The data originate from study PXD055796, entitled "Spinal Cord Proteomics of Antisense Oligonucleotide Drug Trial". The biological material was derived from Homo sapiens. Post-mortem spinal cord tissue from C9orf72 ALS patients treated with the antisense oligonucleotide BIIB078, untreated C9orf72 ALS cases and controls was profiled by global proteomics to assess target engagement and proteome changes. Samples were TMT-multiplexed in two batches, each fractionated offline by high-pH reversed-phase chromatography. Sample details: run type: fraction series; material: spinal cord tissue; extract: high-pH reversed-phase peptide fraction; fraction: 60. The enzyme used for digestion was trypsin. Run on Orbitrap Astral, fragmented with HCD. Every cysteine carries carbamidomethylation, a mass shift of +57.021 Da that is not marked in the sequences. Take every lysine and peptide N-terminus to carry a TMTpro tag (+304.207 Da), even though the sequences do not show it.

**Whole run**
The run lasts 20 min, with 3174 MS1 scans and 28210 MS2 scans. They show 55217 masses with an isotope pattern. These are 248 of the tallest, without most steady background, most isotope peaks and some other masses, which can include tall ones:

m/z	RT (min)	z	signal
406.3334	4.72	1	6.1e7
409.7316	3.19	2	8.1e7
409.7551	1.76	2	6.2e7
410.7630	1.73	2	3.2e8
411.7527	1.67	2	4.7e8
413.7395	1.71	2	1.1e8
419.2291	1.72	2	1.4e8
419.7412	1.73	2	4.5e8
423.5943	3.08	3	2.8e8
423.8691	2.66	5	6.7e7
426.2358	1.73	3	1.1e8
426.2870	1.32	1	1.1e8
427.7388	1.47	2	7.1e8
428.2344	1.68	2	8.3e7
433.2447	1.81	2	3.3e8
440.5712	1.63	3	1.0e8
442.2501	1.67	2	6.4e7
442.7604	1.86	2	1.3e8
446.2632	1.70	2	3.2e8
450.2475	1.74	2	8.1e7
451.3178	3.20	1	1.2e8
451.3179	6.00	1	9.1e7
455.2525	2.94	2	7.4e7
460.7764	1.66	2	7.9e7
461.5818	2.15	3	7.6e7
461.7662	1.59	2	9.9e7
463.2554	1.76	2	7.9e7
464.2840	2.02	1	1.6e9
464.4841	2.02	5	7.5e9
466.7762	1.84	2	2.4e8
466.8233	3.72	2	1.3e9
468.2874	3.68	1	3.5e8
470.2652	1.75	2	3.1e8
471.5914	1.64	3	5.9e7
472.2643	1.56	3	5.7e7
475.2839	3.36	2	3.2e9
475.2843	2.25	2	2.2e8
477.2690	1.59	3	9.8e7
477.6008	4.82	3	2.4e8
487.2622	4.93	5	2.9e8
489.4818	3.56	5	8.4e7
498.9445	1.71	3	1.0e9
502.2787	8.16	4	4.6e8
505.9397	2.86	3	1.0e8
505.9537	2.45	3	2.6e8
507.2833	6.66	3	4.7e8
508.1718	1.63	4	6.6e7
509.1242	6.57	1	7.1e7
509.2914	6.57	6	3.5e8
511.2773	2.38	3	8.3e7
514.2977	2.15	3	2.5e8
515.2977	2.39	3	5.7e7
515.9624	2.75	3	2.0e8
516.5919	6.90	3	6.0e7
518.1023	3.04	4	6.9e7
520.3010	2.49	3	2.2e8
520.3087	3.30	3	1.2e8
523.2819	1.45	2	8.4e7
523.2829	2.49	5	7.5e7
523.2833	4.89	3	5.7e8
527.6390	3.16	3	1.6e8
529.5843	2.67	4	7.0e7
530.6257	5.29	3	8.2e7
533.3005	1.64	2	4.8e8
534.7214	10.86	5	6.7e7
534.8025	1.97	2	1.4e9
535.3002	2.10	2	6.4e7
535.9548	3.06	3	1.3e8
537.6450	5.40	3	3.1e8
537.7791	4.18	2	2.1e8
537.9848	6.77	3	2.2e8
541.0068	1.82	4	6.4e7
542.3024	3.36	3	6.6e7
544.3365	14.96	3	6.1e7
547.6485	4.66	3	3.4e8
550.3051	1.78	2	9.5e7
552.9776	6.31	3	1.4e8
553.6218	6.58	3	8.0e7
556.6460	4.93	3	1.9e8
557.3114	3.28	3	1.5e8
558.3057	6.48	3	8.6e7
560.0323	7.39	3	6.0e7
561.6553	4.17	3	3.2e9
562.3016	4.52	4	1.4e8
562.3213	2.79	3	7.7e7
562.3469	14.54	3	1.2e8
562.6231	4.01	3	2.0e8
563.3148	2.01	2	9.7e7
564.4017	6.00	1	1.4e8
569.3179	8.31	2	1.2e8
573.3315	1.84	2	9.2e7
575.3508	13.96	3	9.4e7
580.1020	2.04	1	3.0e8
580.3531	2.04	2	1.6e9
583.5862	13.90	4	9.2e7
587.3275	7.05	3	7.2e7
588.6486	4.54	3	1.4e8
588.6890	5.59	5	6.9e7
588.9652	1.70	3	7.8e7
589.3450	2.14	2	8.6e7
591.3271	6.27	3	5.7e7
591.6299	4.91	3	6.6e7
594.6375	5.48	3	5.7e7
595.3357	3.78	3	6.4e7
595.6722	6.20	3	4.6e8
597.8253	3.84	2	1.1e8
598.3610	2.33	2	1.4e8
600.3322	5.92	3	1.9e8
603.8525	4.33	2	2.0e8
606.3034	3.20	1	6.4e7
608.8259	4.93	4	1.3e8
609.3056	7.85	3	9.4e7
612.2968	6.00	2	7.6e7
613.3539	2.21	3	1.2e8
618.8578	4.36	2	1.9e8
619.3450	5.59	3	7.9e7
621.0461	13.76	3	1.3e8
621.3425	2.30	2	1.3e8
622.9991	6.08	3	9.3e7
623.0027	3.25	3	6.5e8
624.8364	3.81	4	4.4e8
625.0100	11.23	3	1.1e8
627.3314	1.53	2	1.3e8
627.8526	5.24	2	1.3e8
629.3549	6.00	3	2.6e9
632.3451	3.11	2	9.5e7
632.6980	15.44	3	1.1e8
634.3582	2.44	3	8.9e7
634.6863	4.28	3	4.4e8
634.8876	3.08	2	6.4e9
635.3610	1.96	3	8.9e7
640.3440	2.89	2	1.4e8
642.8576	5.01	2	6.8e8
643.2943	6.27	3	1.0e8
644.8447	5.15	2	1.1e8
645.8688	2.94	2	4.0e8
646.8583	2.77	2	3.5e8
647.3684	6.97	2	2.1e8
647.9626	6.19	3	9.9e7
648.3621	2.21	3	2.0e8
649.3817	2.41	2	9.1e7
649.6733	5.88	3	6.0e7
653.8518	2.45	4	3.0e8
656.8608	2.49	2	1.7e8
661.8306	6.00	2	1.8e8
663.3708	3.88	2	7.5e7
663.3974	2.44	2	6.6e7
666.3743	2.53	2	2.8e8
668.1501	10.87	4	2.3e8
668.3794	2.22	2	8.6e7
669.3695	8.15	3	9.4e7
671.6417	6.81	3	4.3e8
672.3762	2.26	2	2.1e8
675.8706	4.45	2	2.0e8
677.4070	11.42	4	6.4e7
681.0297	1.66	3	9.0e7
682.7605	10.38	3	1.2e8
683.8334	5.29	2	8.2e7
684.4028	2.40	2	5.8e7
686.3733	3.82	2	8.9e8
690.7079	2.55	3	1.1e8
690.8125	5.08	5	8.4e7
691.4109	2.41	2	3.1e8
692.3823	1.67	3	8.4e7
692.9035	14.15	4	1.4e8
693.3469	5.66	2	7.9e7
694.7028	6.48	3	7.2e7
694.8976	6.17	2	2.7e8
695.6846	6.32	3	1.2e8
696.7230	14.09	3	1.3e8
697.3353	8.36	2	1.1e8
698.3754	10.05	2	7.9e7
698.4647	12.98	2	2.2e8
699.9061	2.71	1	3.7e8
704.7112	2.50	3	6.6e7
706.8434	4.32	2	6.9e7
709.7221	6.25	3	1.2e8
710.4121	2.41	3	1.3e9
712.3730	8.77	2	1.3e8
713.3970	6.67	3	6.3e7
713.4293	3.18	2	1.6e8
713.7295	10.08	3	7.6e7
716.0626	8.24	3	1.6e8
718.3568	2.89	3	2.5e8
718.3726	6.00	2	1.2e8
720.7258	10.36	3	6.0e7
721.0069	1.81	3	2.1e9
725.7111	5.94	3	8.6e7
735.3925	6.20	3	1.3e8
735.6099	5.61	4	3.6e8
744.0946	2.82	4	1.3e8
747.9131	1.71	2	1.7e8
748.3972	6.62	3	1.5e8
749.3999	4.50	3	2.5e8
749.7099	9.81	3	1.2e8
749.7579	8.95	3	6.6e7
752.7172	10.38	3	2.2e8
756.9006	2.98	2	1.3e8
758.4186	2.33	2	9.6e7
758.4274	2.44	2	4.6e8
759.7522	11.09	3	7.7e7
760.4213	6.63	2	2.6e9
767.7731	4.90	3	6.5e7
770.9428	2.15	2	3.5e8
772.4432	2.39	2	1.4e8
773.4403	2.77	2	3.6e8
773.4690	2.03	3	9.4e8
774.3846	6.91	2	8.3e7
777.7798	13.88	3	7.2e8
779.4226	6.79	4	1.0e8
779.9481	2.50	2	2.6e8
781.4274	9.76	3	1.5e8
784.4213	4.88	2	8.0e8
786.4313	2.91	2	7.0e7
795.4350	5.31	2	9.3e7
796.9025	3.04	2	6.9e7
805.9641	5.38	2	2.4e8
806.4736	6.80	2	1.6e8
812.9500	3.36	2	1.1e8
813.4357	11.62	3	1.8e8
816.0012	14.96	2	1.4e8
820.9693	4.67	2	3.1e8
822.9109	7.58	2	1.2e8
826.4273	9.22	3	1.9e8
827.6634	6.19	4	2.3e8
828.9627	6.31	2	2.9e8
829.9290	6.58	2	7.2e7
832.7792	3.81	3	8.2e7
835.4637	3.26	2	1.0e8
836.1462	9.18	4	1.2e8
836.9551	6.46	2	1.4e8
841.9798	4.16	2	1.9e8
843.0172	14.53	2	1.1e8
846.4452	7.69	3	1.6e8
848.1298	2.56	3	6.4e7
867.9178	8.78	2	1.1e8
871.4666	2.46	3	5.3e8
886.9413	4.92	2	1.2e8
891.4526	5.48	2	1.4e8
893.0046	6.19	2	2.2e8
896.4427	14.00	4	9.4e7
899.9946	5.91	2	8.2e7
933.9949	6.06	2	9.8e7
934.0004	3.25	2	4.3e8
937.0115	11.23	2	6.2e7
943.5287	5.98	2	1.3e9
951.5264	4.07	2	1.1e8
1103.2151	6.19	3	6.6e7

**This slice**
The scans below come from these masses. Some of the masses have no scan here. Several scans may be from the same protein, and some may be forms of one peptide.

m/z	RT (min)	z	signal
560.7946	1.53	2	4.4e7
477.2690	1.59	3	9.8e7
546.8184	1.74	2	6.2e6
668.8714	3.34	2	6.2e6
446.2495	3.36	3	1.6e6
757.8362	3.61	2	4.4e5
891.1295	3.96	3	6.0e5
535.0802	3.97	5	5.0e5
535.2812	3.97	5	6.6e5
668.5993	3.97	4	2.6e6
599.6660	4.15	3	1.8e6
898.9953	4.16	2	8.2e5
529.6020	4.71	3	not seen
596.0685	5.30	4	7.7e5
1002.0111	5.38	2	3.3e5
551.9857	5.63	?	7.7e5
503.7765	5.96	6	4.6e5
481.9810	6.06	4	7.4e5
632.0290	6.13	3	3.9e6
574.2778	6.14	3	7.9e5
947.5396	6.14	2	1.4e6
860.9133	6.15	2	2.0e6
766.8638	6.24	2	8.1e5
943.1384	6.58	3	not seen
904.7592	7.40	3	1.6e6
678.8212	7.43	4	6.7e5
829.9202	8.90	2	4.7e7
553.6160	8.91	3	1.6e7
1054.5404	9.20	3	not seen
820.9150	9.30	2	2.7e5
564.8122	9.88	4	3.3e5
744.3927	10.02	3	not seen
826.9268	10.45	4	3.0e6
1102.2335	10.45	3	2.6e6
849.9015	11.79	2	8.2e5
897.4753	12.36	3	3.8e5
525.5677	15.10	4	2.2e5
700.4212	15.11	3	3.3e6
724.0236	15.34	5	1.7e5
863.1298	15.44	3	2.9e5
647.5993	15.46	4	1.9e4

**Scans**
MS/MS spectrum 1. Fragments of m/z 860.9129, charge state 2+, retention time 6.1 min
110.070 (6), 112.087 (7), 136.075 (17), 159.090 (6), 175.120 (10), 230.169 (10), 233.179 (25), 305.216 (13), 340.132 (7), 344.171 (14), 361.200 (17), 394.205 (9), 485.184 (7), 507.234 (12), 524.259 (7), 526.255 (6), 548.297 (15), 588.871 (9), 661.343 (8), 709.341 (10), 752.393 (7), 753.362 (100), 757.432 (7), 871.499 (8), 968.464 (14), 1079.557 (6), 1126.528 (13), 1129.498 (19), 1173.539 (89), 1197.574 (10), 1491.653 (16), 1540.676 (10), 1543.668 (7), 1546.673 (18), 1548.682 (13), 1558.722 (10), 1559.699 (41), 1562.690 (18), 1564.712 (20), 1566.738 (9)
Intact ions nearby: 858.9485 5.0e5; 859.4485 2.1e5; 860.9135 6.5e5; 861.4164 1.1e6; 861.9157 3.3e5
Leading candidate: QDGFTDTGAYWR (99%)
Protein: Angiotensin-converting enzyme (ACE, P12821)
Fragment ions:
- 112.087: Imm-R-17
- 136.075: Imm-Y
- 159.090: Imm-W
- 175.120: y1
- 305.216: whole tag
- 344.171: y2-17
- 361.200: y2
- 507.234: y3-17
- 524.259: y3
- 548.297: b2
- 752.393: b4
- 753.362: y6
- 968.464: b6
- 1126.528: b8
- 1173.539: y10
- 1197.574: b9

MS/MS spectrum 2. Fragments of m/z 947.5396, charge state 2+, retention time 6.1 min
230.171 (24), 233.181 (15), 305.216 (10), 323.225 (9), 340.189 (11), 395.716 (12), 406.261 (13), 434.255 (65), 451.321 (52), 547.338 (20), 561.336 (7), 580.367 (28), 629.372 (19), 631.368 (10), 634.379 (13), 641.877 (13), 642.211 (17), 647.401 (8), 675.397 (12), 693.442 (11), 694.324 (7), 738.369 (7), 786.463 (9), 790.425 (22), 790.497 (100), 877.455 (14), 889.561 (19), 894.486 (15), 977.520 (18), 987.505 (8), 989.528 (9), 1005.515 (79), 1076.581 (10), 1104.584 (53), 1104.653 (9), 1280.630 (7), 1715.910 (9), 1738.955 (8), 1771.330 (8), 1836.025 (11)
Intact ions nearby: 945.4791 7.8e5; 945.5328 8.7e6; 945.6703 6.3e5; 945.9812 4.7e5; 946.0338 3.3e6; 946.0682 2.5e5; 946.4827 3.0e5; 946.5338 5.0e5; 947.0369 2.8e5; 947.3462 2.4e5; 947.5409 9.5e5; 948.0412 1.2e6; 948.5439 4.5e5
Leading candidate: EIQDSQVPLEK (99%)
Protein: Nestin (NES, P48681)
Fragment ions:
- 406.261: a1
- 434.255: b1
- 451.321: y1
- 547.338: b2
- 580.367: y2
- 647.401: a3
- 675.397: b3
- 693.442: y3
- 790.425: b4
- 790.497: y4
- 877.455: b5
- 889.561: y5
- 977.520: a6
- 987.505: b6-18
- 1005.515: b6
- 1076.581: a7
- 1104.584: b7
- 1104.653: y7

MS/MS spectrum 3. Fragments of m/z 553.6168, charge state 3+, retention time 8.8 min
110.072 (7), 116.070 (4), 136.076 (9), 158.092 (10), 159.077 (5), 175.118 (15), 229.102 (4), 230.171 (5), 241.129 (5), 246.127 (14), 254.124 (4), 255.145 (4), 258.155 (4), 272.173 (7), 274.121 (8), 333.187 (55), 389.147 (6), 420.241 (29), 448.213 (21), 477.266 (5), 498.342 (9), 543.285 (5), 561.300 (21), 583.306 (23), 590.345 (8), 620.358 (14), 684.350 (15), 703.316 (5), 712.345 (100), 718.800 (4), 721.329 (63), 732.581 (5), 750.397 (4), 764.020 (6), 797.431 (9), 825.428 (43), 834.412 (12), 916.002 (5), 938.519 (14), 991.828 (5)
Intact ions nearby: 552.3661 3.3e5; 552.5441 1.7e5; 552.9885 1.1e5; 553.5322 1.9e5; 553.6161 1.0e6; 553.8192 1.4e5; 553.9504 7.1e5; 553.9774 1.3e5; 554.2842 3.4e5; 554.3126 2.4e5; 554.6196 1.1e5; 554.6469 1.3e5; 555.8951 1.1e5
Leading candidate: DYELLCLDGTR (99%)
Protein: Serotransferrin (TF, P02787)
Fragment ions:
- 136.076: Imm-Y
- 158.092: y1-17
- 159.077: internal-GT
- 175.118: y1
- 246.127: internal-LC-28
- 258.155: y2-18
- 274.121: internal-LC
- 333.187: y3
- 389.147: internal-CLD
- 420.241: b1
- 448.213: y4
- 543.285: y5-18
- 561.300: y5
- 583.306: b2
- 684.350: a3
- 703.316: y6-18
- 712.345: b3
- 721.329: y6
- 797.431: a4
- 825.428: b4
- 834.412: y7
- 938.519: b5

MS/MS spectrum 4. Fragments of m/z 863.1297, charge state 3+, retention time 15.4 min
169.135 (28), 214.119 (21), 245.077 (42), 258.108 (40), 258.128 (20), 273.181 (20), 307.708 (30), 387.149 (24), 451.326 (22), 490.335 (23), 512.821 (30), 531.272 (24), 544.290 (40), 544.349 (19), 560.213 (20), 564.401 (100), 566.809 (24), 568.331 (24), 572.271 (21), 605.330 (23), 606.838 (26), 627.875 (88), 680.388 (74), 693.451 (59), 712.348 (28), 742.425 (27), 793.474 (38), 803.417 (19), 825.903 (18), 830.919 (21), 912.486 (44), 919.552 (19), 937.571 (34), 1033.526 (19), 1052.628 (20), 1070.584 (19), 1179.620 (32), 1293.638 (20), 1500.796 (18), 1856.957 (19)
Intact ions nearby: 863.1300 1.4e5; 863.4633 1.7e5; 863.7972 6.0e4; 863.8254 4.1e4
Leading candidate: DIFLDDGVDEQVLMELK (90%)
Protein: Transcription initiation factor IIA subunit 1 (GTF2A1, P52655)
Fragment ions:
- 387.149: internal-DDGV
- 451.326: y1
- 564.401: y2
- 680.388: b3
- 693.451: y3
- 793.474: b4
- 919.552: y5-18
- 937.571: y5
- 1179.620: b8

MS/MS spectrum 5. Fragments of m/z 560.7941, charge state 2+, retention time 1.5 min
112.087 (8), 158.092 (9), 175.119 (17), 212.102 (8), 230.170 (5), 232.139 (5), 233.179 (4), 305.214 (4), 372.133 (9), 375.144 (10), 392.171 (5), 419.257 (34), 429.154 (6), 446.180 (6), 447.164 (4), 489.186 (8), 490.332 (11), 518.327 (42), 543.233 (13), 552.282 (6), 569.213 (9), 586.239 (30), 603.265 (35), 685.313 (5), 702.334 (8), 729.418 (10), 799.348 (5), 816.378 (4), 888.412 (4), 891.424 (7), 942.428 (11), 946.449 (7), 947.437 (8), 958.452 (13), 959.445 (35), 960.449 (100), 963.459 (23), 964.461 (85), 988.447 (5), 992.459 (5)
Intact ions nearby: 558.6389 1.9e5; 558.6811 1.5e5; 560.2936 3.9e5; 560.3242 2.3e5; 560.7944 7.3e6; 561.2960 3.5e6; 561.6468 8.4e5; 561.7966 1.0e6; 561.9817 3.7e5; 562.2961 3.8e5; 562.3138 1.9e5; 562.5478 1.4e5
Leading candidate: NVPNCGR (99%)
Protein: Fibulin-1 (FBLN1, P23142)
Fragment ions:
- 112.087: Imm-R-17
- 158.092: y1-17
- 175.119: y1
- 232.139: y2
- 305.214: whole tag
- 372.133: internal-PNC
- 375.144: y3-17
- 392.171: y3
- 419.257: b1
- 429.154: internal-PNCG
- 489.186: y4-17
- 490.332: a2
- 518.327: b2
- 552.282: prec-17(2+)
- 586.239: y5-17
- 603.265: y5
- 685.313: y6-17
- 702.334: y6
- 729.418: b4

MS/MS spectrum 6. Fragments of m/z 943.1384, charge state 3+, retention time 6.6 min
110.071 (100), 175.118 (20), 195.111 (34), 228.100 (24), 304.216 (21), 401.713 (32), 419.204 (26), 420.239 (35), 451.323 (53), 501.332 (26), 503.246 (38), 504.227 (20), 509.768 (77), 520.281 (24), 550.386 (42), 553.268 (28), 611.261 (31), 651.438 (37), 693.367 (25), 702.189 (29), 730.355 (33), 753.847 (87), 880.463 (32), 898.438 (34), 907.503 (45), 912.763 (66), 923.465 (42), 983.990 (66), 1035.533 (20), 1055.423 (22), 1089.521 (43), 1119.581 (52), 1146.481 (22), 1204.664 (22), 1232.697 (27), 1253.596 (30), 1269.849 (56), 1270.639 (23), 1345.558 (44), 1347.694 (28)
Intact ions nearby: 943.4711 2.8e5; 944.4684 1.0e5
Leading candidate: VSSDTLETIAPGHDCCETVK (90%)
Protein: A-kinase anchor protein 13 (AKAP13, Q12802)
Fragment ions:
- 110.071: Imm-H
- 451.323: y1
- 550.386: y2
- 651.438: y3
- 693.367: b4
- 753.847: y10(2+)
- 907.503: b6
- 923.465: y5-17
- 1119.581: b8-18

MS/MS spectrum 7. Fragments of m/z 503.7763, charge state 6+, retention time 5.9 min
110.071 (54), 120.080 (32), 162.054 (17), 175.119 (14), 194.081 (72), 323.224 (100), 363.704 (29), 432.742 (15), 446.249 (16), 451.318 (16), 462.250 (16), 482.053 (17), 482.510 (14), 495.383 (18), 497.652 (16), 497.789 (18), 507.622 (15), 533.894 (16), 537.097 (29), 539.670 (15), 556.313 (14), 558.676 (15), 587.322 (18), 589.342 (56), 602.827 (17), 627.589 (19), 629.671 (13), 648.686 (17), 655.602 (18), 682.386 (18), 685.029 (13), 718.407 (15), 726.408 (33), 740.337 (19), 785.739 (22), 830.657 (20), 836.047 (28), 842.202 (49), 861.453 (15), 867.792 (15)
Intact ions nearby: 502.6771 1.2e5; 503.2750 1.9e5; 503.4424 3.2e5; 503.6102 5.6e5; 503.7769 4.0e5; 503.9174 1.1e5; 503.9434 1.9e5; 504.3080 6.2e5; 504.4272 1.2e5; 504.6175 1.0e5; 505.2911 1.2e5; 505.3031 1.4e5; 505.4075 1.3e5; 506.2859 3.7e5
Leading candidate: unassigned

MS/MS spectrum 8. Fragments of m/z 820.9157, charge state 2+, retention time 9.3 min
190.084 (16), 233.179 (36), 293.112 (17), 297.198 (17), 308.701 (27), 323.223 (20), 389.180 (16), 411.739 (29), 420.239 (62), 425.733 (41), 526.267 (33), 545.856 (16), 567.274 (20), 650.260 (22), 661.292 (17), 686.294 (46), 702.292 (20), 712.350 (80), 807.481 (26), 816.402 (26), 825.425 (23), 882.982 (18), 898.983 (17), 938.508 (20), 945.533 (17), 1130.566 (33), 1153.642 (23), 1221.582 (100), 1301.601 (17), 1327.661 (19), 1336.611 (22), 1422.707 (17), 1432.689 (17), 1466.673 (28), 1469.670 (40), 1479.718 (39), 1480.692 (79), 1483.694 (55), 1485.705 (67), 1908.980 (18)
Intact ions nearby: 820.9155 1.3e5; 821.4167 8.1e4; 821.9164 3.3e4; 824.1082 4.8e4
Leading candidate: DYELLCLDGT[-18.0106]R (25%) or DYELLCLD[-18.0106]GTR (15%) or another sequence or form (60%)
Same sequence; the site is what is uncertain.
Protein: Serotransferrin (TF, P02787), if the peptide is right
Fragment ions (top candidate):
- 420.239: b1
- 686.294: y6-17
- 712.350: b3
- 816.402: y7
- 825.425: b4
- 938.508: b5
- 1221.582: y10

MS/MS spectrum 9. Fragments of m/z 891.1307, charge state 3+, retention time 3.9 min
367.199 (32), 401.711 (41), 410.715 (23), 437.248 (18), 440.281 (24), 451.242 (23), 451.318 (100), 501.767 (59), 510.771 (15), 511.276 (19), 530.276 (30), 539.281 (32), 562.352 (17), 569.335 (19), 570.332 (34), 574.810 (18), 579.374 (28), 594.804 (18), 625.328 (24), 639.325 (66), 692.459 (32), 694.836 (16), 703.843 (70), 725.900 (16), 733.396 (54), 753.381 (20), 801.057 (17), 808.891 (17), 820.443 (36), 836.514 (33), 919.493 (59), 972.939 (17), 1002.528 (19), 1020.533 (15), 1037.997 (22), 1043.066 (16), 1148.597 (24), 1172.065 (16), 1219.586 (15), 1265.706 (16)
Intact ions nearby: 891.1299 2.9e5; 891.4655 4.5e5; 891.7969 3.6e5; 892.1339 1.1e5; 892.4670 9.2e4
Leading candidate: GHAYSVTGAEEVESNGSLQK (99%)
Protein: Calpain-2 catalytic subunit (CAPN2, P17655)
Fragment ions:
- 367.199: b4(2+)
- 401.711: b5-18(2+)
- 410.715: b5(2+)
- 451.242: b6-18(2+)
- 451.318: y1
- 501.767: b7-18(2+)
- 510.771: b7(2+)
- 511.276: b7(2+) iso1
- 530.276: b8-18(2+)
- 539.281: b8(2+)
- 562.352: y2-17
- 570.332: b3
- 574.810: b9(2+)
- 579.374: y2
- 639.325: b10(2+)
- 692.459: y3
- 694.836: b11-18(2+)
- 703.843: b11(2+)
- 733.396: b4
- 753.381: b12(2+)
- 808.891: b13-18(2+)
- 836.514: y5
- 919.493: b6
- 1002.528: b7-18
- 1020.533: b7
- 1037.997: b18-18(2+)
- 1148.597: b9
- 1265.706: y9

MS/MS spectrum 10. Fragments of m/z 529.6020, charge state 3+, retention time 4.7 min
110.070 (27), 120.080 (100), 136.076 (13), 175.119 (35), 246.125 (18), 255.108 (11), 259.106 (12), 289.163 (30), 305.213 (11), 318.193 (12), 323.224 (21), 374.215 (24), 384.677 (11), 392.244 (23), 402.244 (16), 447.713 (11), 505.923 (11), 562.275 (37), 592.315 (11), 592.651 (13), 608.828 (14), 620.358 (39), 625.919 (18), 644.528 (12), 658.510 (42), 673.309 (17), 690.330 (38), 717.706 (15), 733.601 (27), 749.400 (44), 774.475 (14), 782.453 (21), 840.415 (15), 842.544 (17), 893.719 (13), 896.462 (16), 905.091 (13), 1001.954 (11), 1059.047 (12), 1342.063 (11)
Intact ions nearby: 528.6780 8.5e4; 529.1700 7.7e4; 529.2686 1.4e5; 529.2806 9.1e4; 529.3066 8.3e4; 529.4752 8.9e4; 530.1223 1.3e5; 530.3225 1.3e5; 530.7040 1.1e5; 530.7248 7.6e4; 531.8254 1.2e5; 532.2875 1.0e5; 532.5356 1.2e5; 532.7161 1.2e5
Leading candidate: SVEEFQCLNR as its M+1 isotope (99%)
Protein: Cyclin-dependent kinase 11A (CDK11A, Q9UQ88) (or a close relative)
Fragment ions:
- 120.080: Imm-F
- 175.119: y1
- 289.163: y2
- 305.213: whole tag
- 392.244: b1
- 402.244: y3
- 562.275: y4
- 620.358: b3
- 673.309: y5-17
- 690.330: y5
- 749.400: b4
- 896.462: b5

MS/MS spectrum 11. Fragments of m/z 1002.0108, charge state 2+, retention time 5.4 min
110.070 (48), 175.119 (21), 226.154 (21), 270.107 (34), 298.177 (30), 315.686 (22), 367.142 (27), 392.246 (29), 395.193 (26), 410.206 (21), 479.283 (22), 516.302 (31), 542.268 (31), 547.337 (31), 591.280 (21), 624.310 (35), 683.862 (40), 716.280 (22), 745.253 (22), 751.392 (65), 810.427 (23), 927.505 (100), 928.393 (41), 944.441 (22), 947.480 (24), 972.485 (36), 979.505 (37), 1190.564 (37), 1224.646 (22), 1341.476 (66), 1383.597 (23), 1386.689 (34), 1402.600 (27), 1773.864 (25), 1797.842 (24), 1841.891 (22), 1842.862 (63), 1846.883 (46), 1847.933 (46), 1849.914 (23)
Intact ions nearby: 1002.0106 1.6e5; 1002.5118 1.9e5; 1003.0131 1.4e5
Leading candidate: SSGNEPAENPVTPMLR (99%)
Protein: Protein arginine methyltransferase NDUFAF7, mitochondrial (NDUFAF7, Q7L592)
Fragment ions:
- 175.119: y1
- 298.177: internal-PVT
- 392.246: b1
- 479.283: b2
- 516.302: y4
- 927.505: y8
- 947.480: b7
- 1190.564: b9
- 1224.646: y11
- 1386.689: b11

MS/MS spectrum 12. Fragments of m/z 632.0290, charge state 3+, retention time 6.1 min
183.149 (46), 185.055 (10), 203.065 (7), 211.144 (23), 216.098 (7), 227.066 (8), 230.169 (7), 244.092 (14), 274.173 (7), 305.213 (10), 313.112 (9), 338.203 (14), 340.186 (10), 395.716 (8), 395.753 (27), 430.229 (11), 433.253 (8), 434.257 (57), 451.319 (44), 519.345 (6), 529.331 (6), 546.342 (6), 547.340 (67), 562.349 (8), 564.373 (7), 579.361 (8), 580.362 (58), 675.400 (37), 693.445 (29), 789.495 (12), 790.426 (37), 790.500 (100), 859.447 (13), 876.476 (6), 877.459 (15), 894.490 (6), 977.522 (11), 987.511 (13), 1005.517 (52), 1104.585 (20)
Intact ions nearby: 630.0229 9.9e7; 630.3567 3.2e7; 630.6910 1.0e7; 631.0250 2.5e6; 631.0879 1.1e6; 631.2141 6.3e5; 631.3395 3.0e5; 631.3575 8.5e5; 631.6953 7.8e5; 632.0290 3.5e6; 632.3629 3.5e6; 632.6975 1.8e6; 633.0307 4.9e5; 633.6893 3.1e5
The same neutral mass as scan 2, at another charge and at about the same time. The peaks in common include that scan's b4, b5, b6, b7, y1, y2, y3 and y4.
Leading candidate: EIQDSQVPLEK (99%)
Protein: Nestin (NES, P48681)
Fragment ions:
- 183.149: internal-PL-28
- 185.055: internal-DS-18
- 203.065: internal-DS
- 211.144: internal-PL
- 216.098: internal-SQ
- 244.092: internal-QD
- 305.213: whole tag
- 340.186: internal-PLE
- 395.753: y4(2+)
- 434.257: b1
- 451.319: y1
- 519.345: a2
- 529.331: b2-18
- 547.340: b2
- 562.349: y2-18
- 580.362: y2
- 675.400: b3
- 693.445: y3
- 790.426: b4
- 790.500: y4
- 859.447: b5-18
- 877.459: b5
- 977.522: a6
- 987.511: b6-18
- 1005.517: b6
- 1104.585: b7

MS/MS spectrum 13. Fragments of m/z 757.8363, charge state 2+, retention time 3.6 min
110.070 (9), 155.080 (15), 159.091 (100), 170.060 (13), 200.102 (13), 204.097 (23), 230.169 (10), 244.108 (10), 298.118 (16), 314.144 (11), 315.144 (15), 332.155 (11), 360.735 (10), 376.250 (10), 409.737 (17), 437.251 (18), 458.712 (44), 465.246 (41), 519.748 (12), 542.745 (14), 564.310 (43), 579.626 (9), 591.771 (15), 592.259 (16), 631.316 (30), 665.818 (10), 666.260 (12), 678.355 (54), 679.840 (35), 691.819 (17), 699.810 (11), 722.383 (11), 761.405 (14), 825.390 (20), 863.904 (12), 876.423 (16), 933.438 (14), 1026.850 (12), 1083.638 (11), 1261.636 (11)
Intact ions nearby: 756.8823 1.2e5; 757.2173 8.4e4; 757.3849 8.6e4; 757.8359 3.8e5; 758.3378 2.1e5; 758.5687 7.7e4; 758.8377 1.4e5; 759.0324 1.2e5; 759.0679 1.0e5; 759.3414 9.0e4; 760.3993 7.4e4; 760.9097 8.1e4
Leading candidate: CVNM[+15.9949]DGWQAN (99%)
Protein: S-adenosylhomocysteine hydrolase-like protein 1 (AHCYL1, O43865)
Fragment ions:
- 159.091: Imm-W
- 204.097: y2
- 314.144: y3-18
- 332.155: y3
- 437.251: a1
- 465.246: b1
- 564.310: b2
- 678.355: b3
- 825.390: b4
- 876.423: b5-64
- 933.438: b6-64

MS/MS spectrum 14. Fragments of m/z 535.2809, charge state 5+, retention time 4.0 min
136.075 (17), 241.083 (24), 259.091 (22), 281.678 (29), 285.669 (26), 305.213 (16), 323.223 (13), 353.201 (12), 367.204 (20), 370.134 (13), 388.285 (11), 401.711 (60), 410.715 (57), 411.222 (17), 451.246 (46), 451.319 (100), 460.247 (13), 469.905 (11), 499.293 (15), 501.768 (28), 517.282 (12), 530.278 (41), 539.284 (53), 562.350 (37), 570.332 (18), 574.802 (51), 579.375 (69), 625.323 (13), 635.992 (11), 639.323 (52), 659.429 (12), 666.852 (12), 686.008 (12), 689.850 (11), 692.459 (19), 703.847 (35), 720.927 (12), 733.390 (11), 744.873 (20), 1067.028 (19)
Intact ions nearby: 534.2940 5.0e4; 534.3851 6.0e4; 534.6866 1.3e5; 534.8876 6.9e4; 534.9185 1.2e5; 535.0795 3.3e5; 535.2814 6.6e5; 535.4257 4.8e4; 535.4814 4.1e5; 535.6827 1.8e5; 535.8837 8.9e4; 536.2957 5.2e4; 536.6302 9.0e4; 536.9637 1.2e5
Leading candidate: GHAYSVTGAEEVESNGSLQK as its M+1 isotope (98%)
Protein: Calpain-2 catalytic subunit (CAPN2, P17655)
Fragment ions:
- 136.075: Imm-Y
- 259.091: internal-EE
- 281.678: y2-17(2+)
- 285.669: b3(2+)
- 305.213: whole tag
- 367.204: b4(2+)
- 401.711: b5-18(2+)
- 410.715: b5(2+)
- 451.246: b6-18(2+)
- 451.319: y1
- 460.247: b6(2+)
- 499.293: b2
- 501.768: b7-18(2+)
- 530.278: b8-18(2+)
- 539.284: b8(2+)
- 562.350: y2-17
- 570.332: b3
- 574.802: b9(2+)
- 579.375: y2
- 639.323: b10(2+)
- 692.459: y3
- 703.847: b11(2+)
- 733.390: b4

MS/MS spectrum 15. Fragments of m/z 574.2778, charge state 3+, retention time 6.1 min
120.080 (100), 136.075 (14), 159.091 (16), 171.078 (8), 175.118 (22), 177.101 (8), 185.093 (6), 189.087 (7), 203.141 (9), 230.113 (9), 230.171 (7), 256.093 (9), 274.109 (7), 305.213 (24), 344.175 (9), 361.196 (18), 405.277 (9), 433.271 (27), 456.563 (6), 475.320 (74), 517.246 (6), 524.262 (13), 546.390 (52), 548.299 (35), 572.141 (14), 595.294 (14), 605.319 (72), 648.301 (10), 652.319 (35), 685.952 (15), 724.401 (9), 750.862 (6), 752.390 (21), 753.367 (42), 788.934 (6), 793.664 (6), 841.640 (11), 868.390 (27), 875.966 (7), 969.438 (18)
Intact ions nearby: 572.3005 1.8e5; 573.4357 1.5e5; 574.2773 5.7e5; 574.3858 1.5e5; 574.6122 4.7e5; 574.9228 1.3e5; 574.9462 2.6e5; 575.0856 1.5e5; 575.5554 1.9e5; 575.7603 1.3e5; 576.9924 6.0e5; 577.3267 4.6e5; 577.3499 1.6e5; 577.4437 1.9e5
Same neutral mass as scan 1, in a different charge state and at about the same time. Recurring here: that scan's b2, b4, y1, y2, y3 and y6.
Leading candidate: QDGFTDTGAYWR (99%)
Protein: Angiotensin-converting enzyme (ACE, P12821)
Fragment ions:
- 120.080: Imm-F
- 136.075: Imm-Y
- 159.091: Imm-W
- 175.118: y1
- 230.113: internal-TGA
- 305.213: whole tag
- 344.175: y2-17
- 361.196: y2
- 405.277: a1
- 433.271: b1
- 524.262: y3
- 548.299: b2
- 595.294: y4
- 605.319: b3
- 652.319: y5
- 752.390: b4
- 753.367: y6
- 868.390: y7
- 969.438: y8

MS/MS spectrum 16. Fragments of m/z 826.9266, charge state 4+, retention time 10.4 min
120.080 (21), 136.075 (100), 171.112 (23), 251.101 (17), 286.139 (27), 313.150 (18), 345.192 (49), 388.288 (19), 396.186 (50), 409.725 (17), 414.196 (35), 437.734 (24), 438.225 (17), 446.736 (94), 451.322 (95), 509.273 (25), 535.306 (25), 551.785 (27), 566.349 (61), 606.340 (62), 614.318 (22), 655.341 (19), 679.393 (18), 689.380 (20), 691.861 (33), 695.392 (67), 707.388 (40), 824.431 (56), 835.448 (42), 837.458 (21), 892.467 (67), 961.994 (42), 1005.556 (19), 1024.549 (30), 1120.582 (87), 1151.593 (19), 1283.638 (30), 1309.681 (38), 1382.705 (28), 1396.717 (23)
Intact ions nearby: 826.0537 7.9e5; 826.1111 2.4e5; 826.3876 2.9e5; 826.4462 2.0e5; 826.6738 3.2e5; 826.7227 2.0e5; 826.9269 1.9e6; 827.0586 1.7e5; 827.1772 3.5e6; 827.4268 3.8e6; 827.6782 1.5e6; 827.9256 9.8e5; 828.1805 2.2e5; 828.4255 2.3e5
Leading candidate: TEATQGLDYVPSAGTISPTSSLEEDK (99%)
Protein: Microtubule-associated protein 1A (MAP1A, P78559)
Fragment ions:
- 136.075: Imm-Y
- 171.112: internal-GL
- 286.139: internal-GLD
- 313.150: internal-PSAG
- 414.196: internal-QGLD
- 451.322: y1
- 535.306: b2
- 566.349: y2
- 606.340: b3
- 655.341: y9(2+)
- 679.393: a4
- 689.380: b4-18
- 695.392: y3
- 707.388: b4
- 824.431: y4
- 835.448: b5
- 892.467: b6
- 961.994: y16(2+)
- 1005.556: b7
- 1024.549: y6
- 1120.582: b8
- 1283.638: b9
- 1309.681: y9
- 1382.705: b10
- 1396.717: y10

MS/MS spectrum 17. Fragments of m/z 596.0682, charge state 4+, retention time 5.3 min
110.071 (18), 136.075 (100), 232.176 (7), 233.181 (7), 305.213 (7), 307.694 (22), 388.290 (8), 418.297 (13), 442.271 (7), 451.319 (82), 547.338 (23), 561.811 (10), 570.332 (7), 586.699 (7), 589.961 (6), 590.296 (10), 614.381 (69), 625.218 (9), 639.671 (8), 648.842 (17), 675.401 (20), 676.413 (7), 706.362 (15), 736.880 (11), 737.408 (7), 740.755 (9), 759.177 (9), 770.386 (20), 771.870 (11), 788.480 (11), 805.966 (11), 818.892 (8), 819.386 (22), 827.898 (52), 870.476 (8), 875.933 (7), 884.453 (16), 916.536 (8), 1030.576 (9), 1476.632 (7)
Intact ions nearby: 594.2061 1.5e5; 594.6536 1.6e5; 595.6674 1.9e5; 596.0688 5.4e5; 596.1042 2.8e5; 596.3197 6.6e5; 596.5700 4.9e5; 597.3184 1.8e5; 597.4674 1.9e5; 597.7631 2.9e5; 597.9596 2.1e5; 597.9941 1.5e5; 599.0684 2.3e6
Leading candidate: IEQLQNHENEDIYK (99%)
Protein: Importin subunit alpha-3 (KPNA4, O00629)
Fragment ions:
- 110.071: Imm-H
- 136.075: Imm-Y
- 305.213: whole tag
- 307.694: y2(2+)
- 418.297: b1
- 451.319: y1
- 547.338: b2
- 614.381: y2
- 648.842: b8(2+)
- 675.401: b3
- 770.386: b10(2+)
- 788.480: b4
- 818.892: b11-18(2+)
- 819.386: b11-17(2+)
- 827.898: b11(2+)
- 875.933: b12-17(2+)
- 916.536: b5
- 1030.576: b6

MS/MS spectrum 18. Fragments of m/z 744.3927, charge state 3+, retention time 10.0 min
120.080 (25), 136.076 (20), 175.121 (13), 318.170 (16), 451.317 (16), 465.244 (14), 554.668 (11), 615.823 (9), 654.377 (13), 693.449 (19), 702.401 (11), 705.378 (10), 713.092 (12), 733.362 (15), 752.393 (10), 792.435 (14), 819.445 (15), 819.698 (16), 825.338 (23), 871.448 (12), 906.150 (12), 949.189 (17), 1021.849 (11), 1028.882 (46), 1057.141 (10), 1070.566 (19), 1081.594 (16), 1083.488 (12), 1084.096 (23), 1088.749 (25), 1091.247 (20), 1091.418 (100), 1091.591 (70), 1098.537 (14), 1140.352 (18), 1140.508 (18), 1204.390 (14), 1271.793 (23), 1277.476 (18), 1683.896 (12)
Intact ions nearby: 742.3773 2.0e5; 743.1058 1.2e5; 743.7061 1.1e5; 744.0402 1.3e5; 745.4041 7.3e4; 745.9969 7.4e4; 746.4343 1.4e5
Leading candidate: SSWSSDEGIGEVLEK (90%)
Protein: Transmembrane protein 94 (TMEM94, Q12767)
Fragment ions:
- 451.317: y1
- 693.449: y3
- 752.393: b4
- 1083.488: b7
- 1140.508: b8

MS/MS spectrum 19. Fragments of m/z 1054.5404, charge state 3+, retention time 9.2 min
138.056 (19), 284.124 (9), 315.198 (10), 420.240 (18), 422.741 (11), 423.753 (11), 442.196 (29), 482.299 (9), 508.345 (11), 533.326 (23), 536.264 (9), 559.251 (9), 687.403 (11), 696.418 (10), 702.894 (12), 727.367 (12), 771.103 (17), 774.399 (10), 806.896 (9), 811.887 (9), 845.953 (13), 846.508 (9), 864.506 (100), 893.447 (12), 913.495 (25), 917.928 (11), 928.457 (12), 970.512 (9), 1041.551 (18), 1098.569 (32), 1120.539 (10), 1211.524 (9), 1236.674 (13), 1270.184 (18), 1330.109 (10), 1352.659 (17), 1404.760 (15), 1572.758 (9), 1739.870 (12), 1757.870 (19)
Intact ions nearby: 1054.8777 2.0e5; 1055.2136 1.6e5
Leading candidate: DLPGPEGAGPFEASQPADSAVPATSGK (99%)
Protein: Microtubule-associated protein 1A (MAP1A, P78559)
Fragment ions:
- 284.124: internal-GPE
- 420.240: b1
- 423.753: y6-18(2+)
- 442.196: internal-PADSA
- 482.299: y7(2+)
- 508.345: y2
- 533.326: b2
- 687.403: b4
- 696.418: y4
- 702.894: y12(2+)
- 845.953: y15(2+)
- 846.508: y6-18
- 864.506: y6
- 913.495: b6
- 970.512: b7
- 1041.551: b8
- 1098.569: b9
- 1236.674: y10
- 1404.760: y12
- 1739.870: b15-18
- 1757.870: b15

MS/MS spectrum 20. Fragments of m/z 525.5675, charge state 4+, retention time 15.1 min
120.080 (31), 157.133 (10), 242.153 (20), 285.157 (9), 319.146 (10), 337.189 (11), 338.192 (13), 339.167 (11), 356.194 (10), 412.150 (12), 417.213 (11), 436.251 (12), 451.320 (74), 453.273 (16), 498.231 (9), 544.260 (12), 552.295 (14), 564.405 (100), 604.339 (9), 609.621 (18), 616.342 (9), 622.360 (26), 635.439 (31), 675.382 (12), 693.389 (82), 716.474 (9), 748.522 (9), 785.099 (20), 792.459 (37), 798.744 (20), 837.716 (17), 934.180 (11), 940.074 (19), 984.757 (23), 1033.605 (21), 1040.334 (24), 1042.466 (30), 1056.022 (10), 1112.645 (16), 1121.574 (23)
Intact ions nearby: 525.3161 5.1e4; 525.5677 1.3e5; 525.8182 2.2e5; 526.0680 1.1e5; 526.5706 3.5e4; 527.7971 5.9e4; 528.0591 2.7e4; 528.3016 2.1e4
Leading candidate: MVSAVLQFGNIALK (99%)
Protein: Myosin-14 (MYH14, Q7Z406)
Fragment ions:
- 120.080: Imm-F
- 285.157: internal-GNI
- 356.194: internal-GNIA
- 436.251: b1
- 451.320: y1
- 564.405: y2
- 604.339: b3-18
- 622.360: b3
- 635.439: y3
- 675.382: b4-18
- 693.389: b4
- 748.522: y4
- 792.459: b5
- 1033.605: b7

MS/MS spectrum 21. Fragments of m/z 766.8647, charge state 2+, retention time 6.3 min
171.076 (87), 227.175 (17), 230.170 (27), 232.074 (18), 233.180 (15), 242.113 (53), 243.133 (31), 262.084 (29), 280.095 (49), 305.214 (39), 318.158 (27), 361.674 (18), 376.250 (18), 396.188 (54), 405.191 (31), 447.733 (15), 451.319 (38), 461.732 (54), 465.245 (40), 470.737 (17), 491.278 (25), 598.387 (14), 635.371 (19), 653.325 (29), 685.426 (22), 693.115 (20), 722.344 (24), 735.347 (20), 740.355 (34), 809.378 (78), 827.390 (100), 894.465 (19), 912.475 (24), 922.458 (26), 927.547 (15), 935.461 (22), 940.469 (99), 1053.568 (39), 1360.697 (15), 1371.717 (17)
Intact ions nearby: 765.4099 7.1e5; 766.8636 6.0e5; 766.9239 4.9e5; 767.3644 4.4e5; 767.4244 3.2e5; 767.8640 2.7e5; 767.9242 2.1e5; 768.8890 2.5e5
Leading candidate: CSTSSLLEACT (99%)
Protein: Serotransferrin (TF, P02787)
Fragment ions:
- 227.175: internal-LL
- 232.074: internal-AC
- 243.133: internal-LE
- 262.084: y2-18
- 280.095: y2
- 305.214: whole tag
- 465.245: b1
- 653.325: b3
- 722.344: b4-18
- 740.355: b4
- 809.378: b5-18
- 827.390: b5
- 912.475: a6
- 922.458: b6-18
- 940.469: b6
- 1053.568: b7

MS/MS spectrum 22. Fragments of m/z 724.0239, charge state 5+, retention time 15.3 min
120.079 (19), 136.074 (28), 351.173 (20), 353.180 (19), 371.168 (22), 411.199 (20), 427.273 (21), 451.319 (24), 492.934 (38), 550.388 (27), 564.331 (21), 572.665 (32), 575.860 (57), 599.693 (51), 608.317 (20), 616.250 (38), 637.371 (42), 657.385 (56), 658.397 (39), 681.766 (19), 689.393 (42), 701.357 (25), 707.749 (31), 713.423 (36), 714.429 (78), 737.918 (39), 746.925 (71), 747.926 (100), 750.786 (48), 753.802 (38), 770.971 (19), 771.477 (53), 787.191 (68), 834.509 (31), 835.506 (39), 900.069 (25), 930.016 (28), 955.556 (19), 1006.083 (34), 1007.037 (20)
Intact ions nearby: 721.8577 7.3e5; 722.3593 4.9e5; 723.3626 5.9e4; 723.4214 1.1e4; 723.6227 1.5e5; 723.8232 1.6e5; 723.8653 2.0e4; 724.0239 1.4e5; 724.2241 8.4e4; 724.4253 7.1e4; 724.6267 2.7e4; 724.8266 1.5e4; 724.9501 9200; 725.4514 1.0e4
Leading candidate: KDQVAYLIQQNVIPPFCNLLTVK as its M+2 isotope (80%) or another sequence or form (20%)
Protein: Importin subunit alpha-3 (KPNA4, O00629), if the peptide is right
Fragment ions:
- 120.079: Imm-F
- 136.074: Imm-Y
- 371.168: internal-QQN
- 451.319: y1
- 550.388: y2
- 575.860: b5(2+)
- 657.385: b6(2+)
- 689.393: y9-18(2+)
- 737.918: y10-18(2+)
- 746.925: y10(2+)
- 834.509: b9(2+)
- 835.506: b2-17
- 955.556: b11(2+)

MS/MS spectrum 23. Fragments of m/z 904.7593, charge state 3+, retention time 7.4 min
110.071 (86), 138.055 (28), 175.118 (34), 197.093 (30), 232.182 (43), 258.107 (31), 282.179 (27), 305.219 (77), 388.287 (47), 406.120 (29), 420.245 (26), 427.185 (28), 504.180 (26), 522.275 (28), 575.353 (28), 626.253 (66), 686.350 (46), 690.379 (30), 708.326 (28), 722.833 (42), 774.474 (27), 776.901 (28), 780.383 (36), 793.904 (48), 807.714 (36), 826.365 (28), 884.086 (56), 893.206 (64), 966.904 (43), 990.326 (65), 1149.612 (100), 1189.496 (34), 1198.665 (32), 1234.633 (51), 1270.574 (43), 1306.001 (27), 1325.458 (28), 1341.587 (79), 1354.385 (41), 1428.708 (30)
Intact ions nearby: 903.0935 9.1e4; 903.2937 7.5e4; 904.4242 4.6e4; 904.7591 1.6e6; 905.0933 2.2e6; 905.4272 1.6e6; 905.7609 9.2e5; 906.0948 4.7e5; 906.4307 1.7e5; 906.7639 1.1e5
Leading candidate: N[+0.9840]SCIVCNMGHSNTEIDVTSLR (90%)
Protein: S-adenosylhomocysteine hydrolase-like protein 1 (AHCYL1, O43865)
Fragment ions:
- 110.071: Imm-H
- 175.118: y1
- 406.120: internal-CNM
- 420.245: b1
- 575.353: y5
- 686.350: y12(2+)
- 690.379: y6
- 780.383: b4
- 1234.633: y11
- 1341.587: b9
- 1428.708: y13

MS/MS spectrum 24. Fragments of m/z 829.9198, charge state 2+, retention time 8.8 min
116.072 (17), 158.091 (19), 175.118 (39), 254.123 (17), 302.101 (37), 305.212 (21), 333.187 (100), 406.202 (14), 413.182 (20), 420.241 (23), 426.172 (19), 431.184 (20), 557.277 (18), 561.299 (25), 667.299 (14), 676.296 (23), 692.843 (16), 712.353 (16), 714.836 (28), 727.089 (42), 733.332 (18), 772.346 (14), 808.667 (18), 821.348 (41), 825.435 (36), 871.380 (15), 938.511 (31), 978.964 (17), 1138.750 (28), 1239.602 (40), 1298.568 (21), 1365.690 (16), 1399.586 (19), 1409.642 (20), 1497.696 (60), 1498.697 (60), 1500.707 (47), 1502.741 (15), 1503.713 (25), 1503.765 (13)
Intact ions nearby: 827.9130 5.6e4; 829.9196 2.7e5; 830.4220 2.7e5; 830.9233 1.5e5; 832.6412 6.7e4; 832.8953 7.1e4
Same neutral mass as scan 3, in a different charge state and at about the same time. Shared peaks include that scan's b1, b3, b4, b5, y1, y3 and y5.
Leading candidate: DYELLCLDGTR (99%)
Protein: Serotransferrin (TF, P02787)
Fragment ions:
- 158.091: y1-17
- 175.118: y1
- 305.212: whole tag
- 333.187: y3
- 420.241: b1
- 431.184: y4-17
- 561.299: y5
- 712.353: b3
- 825.435: b4
- 938.511: b5
- 1239.602: y10

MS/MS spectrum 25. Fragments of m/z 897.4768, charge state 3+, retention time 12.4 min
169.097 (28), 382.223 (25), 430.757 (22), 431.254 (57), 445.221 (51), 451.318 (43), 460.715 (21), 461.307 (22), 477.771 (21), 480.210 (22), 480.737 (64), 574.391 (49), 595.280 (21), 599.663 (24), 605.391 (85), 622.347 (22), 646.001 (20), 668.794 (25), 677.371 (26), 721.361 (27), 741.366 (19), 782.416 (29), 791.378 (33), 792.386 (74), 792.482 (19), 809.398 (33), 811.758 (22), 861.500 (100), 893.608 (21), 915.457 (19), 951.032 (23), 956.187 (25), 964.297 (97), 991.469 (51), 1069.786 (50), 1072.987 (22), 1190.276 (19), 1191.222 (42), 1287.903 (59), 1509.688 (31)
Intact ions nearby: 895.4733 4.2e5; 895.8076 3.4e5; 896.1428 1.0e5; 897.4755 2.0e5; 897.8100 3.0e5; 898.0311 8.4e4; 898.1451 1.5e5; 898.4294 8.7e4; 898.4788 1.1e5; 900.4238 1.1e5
Leading candidate: EGWDPAVLASEGLEAPPSEK (60%) or another sequence or form (40%)
Protein: Nestin (NES, P48681), if the peptide is right
Fragment ions:
- 431.254: y5(2+)
- 451.318: y1
- 792.386: b4
- 861.500: y5

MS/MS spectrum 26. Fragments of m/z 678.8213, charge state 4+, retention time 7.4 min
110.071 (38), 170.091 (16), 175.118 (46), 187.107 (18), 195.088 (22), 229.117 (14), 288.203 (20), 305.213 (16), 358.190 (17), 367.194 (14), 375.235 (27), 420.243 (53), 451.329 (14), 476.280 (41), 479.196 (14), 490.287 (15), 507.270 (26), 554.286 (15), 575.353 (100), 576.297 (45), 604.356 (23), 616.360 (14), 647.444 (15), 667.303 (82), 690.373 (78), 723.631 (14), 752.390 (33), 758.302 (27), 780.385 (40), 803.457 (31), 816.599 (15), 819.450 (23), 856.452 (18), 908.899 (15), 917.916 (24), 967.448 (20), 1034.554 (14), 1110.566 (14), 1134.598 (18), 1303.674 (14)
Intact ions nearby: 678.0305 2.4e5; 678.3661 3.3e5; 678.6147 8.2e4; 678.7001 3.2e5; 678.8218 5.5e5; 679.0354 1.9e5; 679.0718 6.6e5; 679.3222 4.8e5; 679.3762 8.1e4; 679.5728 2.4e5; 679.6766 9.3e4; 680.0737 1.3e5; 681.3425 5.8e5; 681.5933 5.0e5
The same neutral mass as scan 23, at another charge and at about the same time. Shared peaks include that scan's b1, b4, y1, y5 and y6.
Leading candidate: N[+0.9840]SCIVCNMGHSNTEIDVTSLR (99%)
Protein: S-adenosylhomocysteine hydrolase-like protein 1 (AHCYL1, O43865)
Fragment ions:
- 110.071: Imm-H
- 175.118: y1
- 195.088: internal-GH
- 229.117: internal-ID
- 288.203: y2
- 305.213: whole tag
- 375.235: y3
- 420.243: b1
- 476.280: y4
- 507.270: b2
- 575.353: y5
- 667.303: b3
- 690.373: y6
- 752.390: a4
- 780.385: b4
- 803.457: y7
- 908.899: y16-17(2+)

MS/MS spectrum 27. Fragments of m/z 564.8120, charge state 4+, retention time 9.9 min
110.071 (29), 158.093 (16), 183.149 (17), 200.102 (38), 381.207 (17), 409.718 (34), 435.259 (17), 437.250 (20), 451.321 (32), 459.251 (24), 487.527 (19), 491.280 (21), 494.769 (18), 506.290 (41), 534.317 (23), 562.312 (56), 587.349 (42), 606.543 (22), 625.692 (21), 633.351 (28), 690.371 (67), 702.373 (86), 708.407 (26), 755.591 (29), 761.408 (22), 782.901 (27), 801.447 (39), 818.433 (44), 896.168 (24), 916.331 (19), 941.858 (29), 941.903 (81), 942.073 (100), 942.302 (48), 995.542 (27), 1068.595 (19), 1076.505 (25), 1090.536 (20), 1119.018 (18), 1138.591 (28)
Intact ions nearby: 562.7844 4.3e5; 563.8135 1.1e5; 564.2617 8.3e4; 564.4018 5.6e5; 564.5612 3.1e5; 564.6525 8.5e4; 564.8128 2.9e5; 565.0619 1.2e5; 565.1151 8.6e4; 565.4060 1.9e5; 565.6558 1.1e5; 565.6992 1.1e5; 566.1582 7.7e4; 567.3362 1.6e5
Leading candidate: EGAAGAGVAQAGPLVDGELLR as its M+1 isotope (99%)
Protein: GRIP1-associated protein 1 (GRIPAP1, Q4V328)
Fragment ions:
- 158.093: y1-17
- 200.102: internal-GAA
- 491.280: b2
- 506.290: y9(2+)
- 534.317: a3
- 562.312: b3
- 587.349: y5
- 633.351: b4
- 690.371: b5
- 702.373: y6
- 761.408: b6
- 801.447: y7
- 818.433: b7
- 1068.595: y10

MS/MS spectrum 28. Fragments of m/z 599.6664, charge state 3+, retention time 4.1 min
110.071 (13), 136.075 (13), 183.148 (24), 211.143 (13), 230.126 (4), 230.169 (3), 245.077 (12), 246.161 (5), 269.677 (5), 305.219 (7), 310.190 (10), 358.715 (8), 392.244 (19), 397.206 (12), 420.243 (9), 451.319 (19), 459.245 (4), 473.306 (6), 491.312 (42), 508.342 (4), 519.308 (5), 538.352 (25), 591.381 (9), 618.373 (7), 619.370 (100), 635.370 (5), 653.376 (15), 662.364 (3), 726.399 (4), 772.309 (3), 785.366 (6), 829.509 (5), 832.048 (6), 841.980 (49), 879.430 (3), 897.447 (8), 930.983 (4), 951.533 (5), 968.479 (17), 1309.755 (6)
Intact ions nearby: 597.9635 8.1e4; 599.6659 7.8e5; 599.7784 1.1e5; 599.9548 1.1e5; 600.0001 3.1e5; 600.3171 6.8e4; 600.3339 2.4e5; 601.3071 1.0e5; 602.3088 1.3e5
Leading candidate: SVQPLADEDSK (99%)
Protein: Dual specificity calcium/calmodulin-dependent 3',5'-cyclic nucleotide phosphodiesterase 1B (PDE1B, Q01064)
Fragment ions:
- 183.148: internal-PL-28
- 211.143: internal-PL
- 245.077: internal-DE
- 269.677: y2(2+)
- 392.244: b1
- 397.206: internal-PLAD
- 451.319: y1
- 473.306: b2-18
- 491.312: b2
- 538.352: y2
- 591.381: a3
- 619.370: b3
- 635.370: y3-18
- 653.376: y3
- 829.509: b5
- 879.430: y5-18
- 897.447: y5
- 968.479: y6

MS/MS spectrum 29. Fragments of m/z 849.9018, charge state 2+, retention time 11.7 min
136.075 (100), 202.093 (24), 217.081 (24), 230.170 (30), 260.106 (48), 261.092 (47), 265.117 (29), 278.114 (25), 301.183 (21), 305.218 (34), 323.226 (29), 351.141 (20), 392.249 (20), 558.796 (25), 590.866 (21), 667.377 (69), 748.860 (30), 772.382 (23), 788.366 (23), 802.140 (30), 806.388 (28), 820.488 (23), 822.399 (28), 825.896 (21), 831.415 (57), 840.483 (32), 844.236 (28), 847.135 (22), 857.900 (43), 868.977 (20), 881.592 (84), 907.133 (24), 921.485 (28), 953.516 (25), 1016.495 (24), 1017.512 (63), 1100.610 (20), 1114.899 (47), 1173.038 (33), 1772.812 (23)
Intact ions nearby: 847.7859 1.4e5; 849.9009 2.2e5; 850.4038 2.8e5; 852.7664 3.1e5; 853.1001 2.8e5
Leading candidate: SFQYADIYEQM (60%) or another sequence or form (40%)
Protein: Microtubule-associated protein 1A (MAP1A, P78559), if the peptide is right
Fragment ions:
- 136.075: Imm-Y
- 260.106: y2-18
- 261.092: y2-17
- 278.114: y2
- 392.249: b1
- 667.377: b3
- 1016.495: b6

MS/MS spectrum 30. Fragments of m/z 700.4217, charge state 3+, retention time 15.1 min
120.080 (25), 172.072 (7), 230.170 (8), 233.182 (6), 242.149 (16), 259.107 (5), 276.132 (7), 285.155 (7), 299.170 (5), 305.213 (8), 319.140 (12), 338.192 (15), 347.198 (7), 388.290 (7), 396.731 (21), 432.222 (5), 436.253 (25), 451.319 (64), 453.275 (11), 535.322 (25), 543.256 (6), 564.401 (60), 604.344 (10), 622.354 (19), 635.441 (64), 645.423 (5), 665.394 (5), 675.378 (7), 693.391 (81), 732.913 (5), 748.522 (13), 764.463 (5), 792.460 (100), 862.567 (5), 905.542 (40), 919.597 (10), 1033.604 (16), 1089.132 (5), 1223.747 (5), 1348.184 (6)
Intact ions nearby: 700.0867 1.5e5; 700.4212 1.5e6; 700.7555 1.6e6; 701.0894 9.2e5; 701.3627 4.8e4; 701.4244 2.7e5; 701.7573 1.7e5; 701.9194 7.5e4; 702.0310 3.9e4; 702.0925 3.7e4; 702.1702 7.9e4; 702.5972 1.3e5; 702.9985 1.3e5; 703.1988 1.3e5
The same neutral mass as scan 20, in a different charge state and at about the same time. Recurring here: that scan's b3, b4, b5, b7, y1, y2, y3 and y4.
Leading candidate: MVSAVLQFGNIALK (99%)
Protein: Myosin-14 (MYH14, Q7Z406)
Fragment ions:
- 120.080: Imm-F
- 172.072: internal-GN
- 242.149: internal-LQ
- 276.132: internal-QF
- 285.155: internal-GNI
- 299.170: internal-NIA
- 305.213: whole tag
- 319.140: internal-FGN
- 432.222: internal-FGNI
- 436.253: b1
- 451.319: y1
- 535.322: b2
- 564.401: y2
- 604.344: b3-18
- 622.354: b3
- 635.441: y3
- 665.394: a4
- 675.378: b4-18
- 693.391: b4
- 748.522: y4
- 764.463: a5
- 792.460: b5
- 862.567: y5
- 905.542: b6
- 919.597: y6
- 1033.604: b7

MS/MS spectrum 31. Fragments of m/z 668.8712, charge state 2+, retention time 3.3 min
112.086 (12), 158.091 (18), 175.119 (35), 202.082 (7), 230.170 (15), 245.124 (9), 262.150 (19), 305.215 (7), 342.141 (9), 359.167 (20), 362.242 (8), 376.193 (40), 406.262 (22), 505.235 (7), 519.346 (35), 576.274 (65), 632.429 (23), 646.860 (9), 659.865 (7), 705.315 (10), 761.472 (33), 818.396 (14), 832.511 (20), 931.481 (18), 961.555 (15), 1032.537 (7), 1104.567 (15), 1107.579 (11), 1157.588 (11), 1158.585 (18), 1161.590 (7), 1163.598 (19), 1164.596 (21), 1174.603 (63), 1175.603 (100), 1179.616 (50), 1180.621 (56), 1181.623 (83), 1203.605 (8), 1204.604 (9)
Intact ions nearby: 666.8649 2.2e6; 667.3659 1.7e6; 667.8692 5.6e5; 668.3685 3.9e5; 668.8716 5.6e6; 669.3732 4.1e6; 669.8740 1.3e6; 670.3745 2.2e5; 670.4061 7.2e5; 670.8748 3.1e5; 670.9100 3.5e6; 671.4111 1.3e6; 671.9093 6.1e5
Leading candidate: TLLEAENSR (99%)
Protein: Nestin (NES, P48681)
Fragment ions:
- 112.086: Imm-R-17
- 158.091: y1-17
- 175.119: y1
- 202.082: internal-NS
- 245.124: y2-17
- 262.150: y2
- 305.215: whole tag
- 359.167: y3-17
- 376.193: y3
- 406.262: b1
- 505.235: y4
- 519.346: b2
- 576.274: y5
- 632.429: b3
- 659.865: prec-18(2+)
- 705.315: y6
- 761.472: b4
- 818.396: y7
- 832.511: b5
- 931.481: y8
- 961.555: b6

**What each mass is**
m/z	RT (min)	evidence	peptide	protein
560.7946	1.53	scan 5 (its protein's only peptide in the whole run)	NVPNCGR	FBLN1 (rests on one peptide)
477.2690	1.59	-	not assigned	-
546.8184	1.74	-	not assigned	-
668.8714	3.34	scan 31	TLLEAENSR	NES
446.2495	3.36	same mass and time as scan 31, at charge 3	TLLEAENSR	NES
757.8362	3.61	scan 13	CVNM[+15.9949]DGWQAN	AHCYL1
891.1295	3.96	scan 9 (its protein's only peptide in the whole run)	GHAYSVTGAEEVESNGSLQK	CAPN2 (rests on one peptide)
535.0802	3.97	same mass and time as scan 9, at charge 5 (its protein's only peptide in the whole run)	GHAYSVTGAEEVESNGSLQK	CAPN2 (rests on one peptide)
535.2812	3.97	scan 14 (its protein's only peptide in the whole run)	GHAYSVTGAEEVESNGSLQK as its M+1 isotope	CAPN2 (rests on one peptide)
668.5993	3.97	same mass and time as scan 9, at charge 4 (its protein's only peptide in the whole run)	GHAYSVTGAEEVESNGSLQK	CAPN2 (rests on one peptide)
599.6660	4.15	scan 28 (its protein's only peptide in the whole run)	SVQPLADEDSK	PDE1B (rests on one peptide)
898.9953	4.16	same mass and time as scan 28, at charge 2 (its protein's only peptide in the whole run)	SVQPLADEDSK	PDE1B (rests on one peptide)
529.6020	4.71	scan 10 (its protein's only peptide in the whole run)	SVEEFQCLNR as its M+1 isotope	CDK11A (or a close relative) (rests on one peptide)
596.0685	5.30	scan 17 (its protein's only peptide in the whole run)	IEQLQNHENEDIYK	KPNA4 (rests on one peptide)
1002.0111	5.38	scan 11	SSGNEPAENPVTPMLR	NDUFAF7
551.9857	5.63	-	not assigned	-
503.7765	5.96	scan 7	not assigned	-
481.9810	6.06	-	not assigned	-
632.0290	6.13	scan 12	EIQDSQVPLEK	NES
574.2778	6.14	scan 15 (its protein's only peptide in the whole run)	QDGFTDTGAYWR	ACE (rests on one peptide)
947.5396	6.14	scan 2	EIQDSQVPLEK	NES
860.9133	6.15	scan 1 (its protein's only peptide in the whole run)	QDGFTDTGAYWR	ACE (rests on one peptide)
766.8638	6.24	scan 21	CSTSSLLEACT	TF
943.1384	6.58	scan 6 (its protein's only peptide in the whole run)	VSSDTLETIAPGHDCCETVK	AKAP13 (rests on one peptide)
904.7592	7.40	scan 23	N[+0.9840]SCIVCNMGHSNTEIDVTSLR	AHCYL1
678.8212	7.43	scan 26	N[+0.9840]SCIVCNMGHSNTEIDVTSLR	AHCYL1
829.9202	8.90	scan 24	DYELLCLDGTR	TF
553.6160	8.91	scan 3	DYELLCLDGTR	TF
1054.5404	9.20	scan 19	DLPGPEGAGPFEASQPADSAVPATSGK	MAP1A
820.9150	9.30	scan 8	DYELLCLDGT[-18.0106]R (only a guess)	TF, if the peptide is right
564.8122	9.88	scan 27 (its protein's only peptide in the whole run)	EGAAGAGVAQAGPLVDGELLR as its M+1 isotope	GRIPAP1 (rests on one peptide)
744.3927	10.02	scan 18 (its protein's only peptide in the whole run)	SSWSSDEGIGEVLEK	TMEM94 (rests on one peptide)
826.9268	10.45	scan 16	TEATQGLDYVPSAGTISPTSSLEEDK	MAP1A
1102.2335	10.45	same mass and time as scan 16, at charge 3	TEATQGLDYVPSAGTISPTSSLEEDK	MAP1A
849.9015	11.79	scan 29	SFQYADIYEQM (uncertain)	MAP1A, if the peptide is right
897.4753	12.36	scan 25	EGWDPAVLASEGLEAPPSEK (uncertain)	NES, if the peptide is right
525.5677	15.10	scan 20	MVSAVLQFGNIALK	MYH14
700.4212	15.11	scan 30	MVSAVLQFGNIALK	MYH14
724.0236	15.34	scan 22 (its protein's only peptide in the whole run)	KDQVAYLIQQNVIPPFCNLLTVK as its M+2 isotope (uncertain)	KPNA4, if the peptide is right (rests on one peptide)
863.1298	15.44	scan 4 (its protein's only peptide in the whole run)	DIFLDDGVDEQVLMELK	GTF2A1 (rests on one peptide)
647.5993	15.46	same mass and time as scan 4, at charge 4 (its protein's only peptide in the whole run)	DIFLDDGVDEQVLMELK	GTF2A1 (rests on one peptide)

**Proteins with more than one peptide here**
- Scans 2, 12 and 31: 2 peptides of Nestin (NES, P48681). These scans cover residues 304-312 and 533-543 of its 1621 residues. Scan 25 may belong here too.
- Scans 3, 21 and 24: 2 peptides of Serotransferrin (TF, P02787). These scans cover residues 577-587 and 684-694 of its 698 residues. Scan 8 may belong here too.
- Scans 13, 23 and 26: 2 peptides of S-adenosylhomocysteine hydrolase-like protein 1 (AHCYL1, O43865). These scans cover residues 215-224 and 390-410 of its 530 residues.
- Scans 16 and 19: 2 peptides of Microtubule-associated protein 1A (MAP1A, P78559). These scans cover residues 774-800 and 880-905 of its 2803 residues. Scan 29 may belong here too.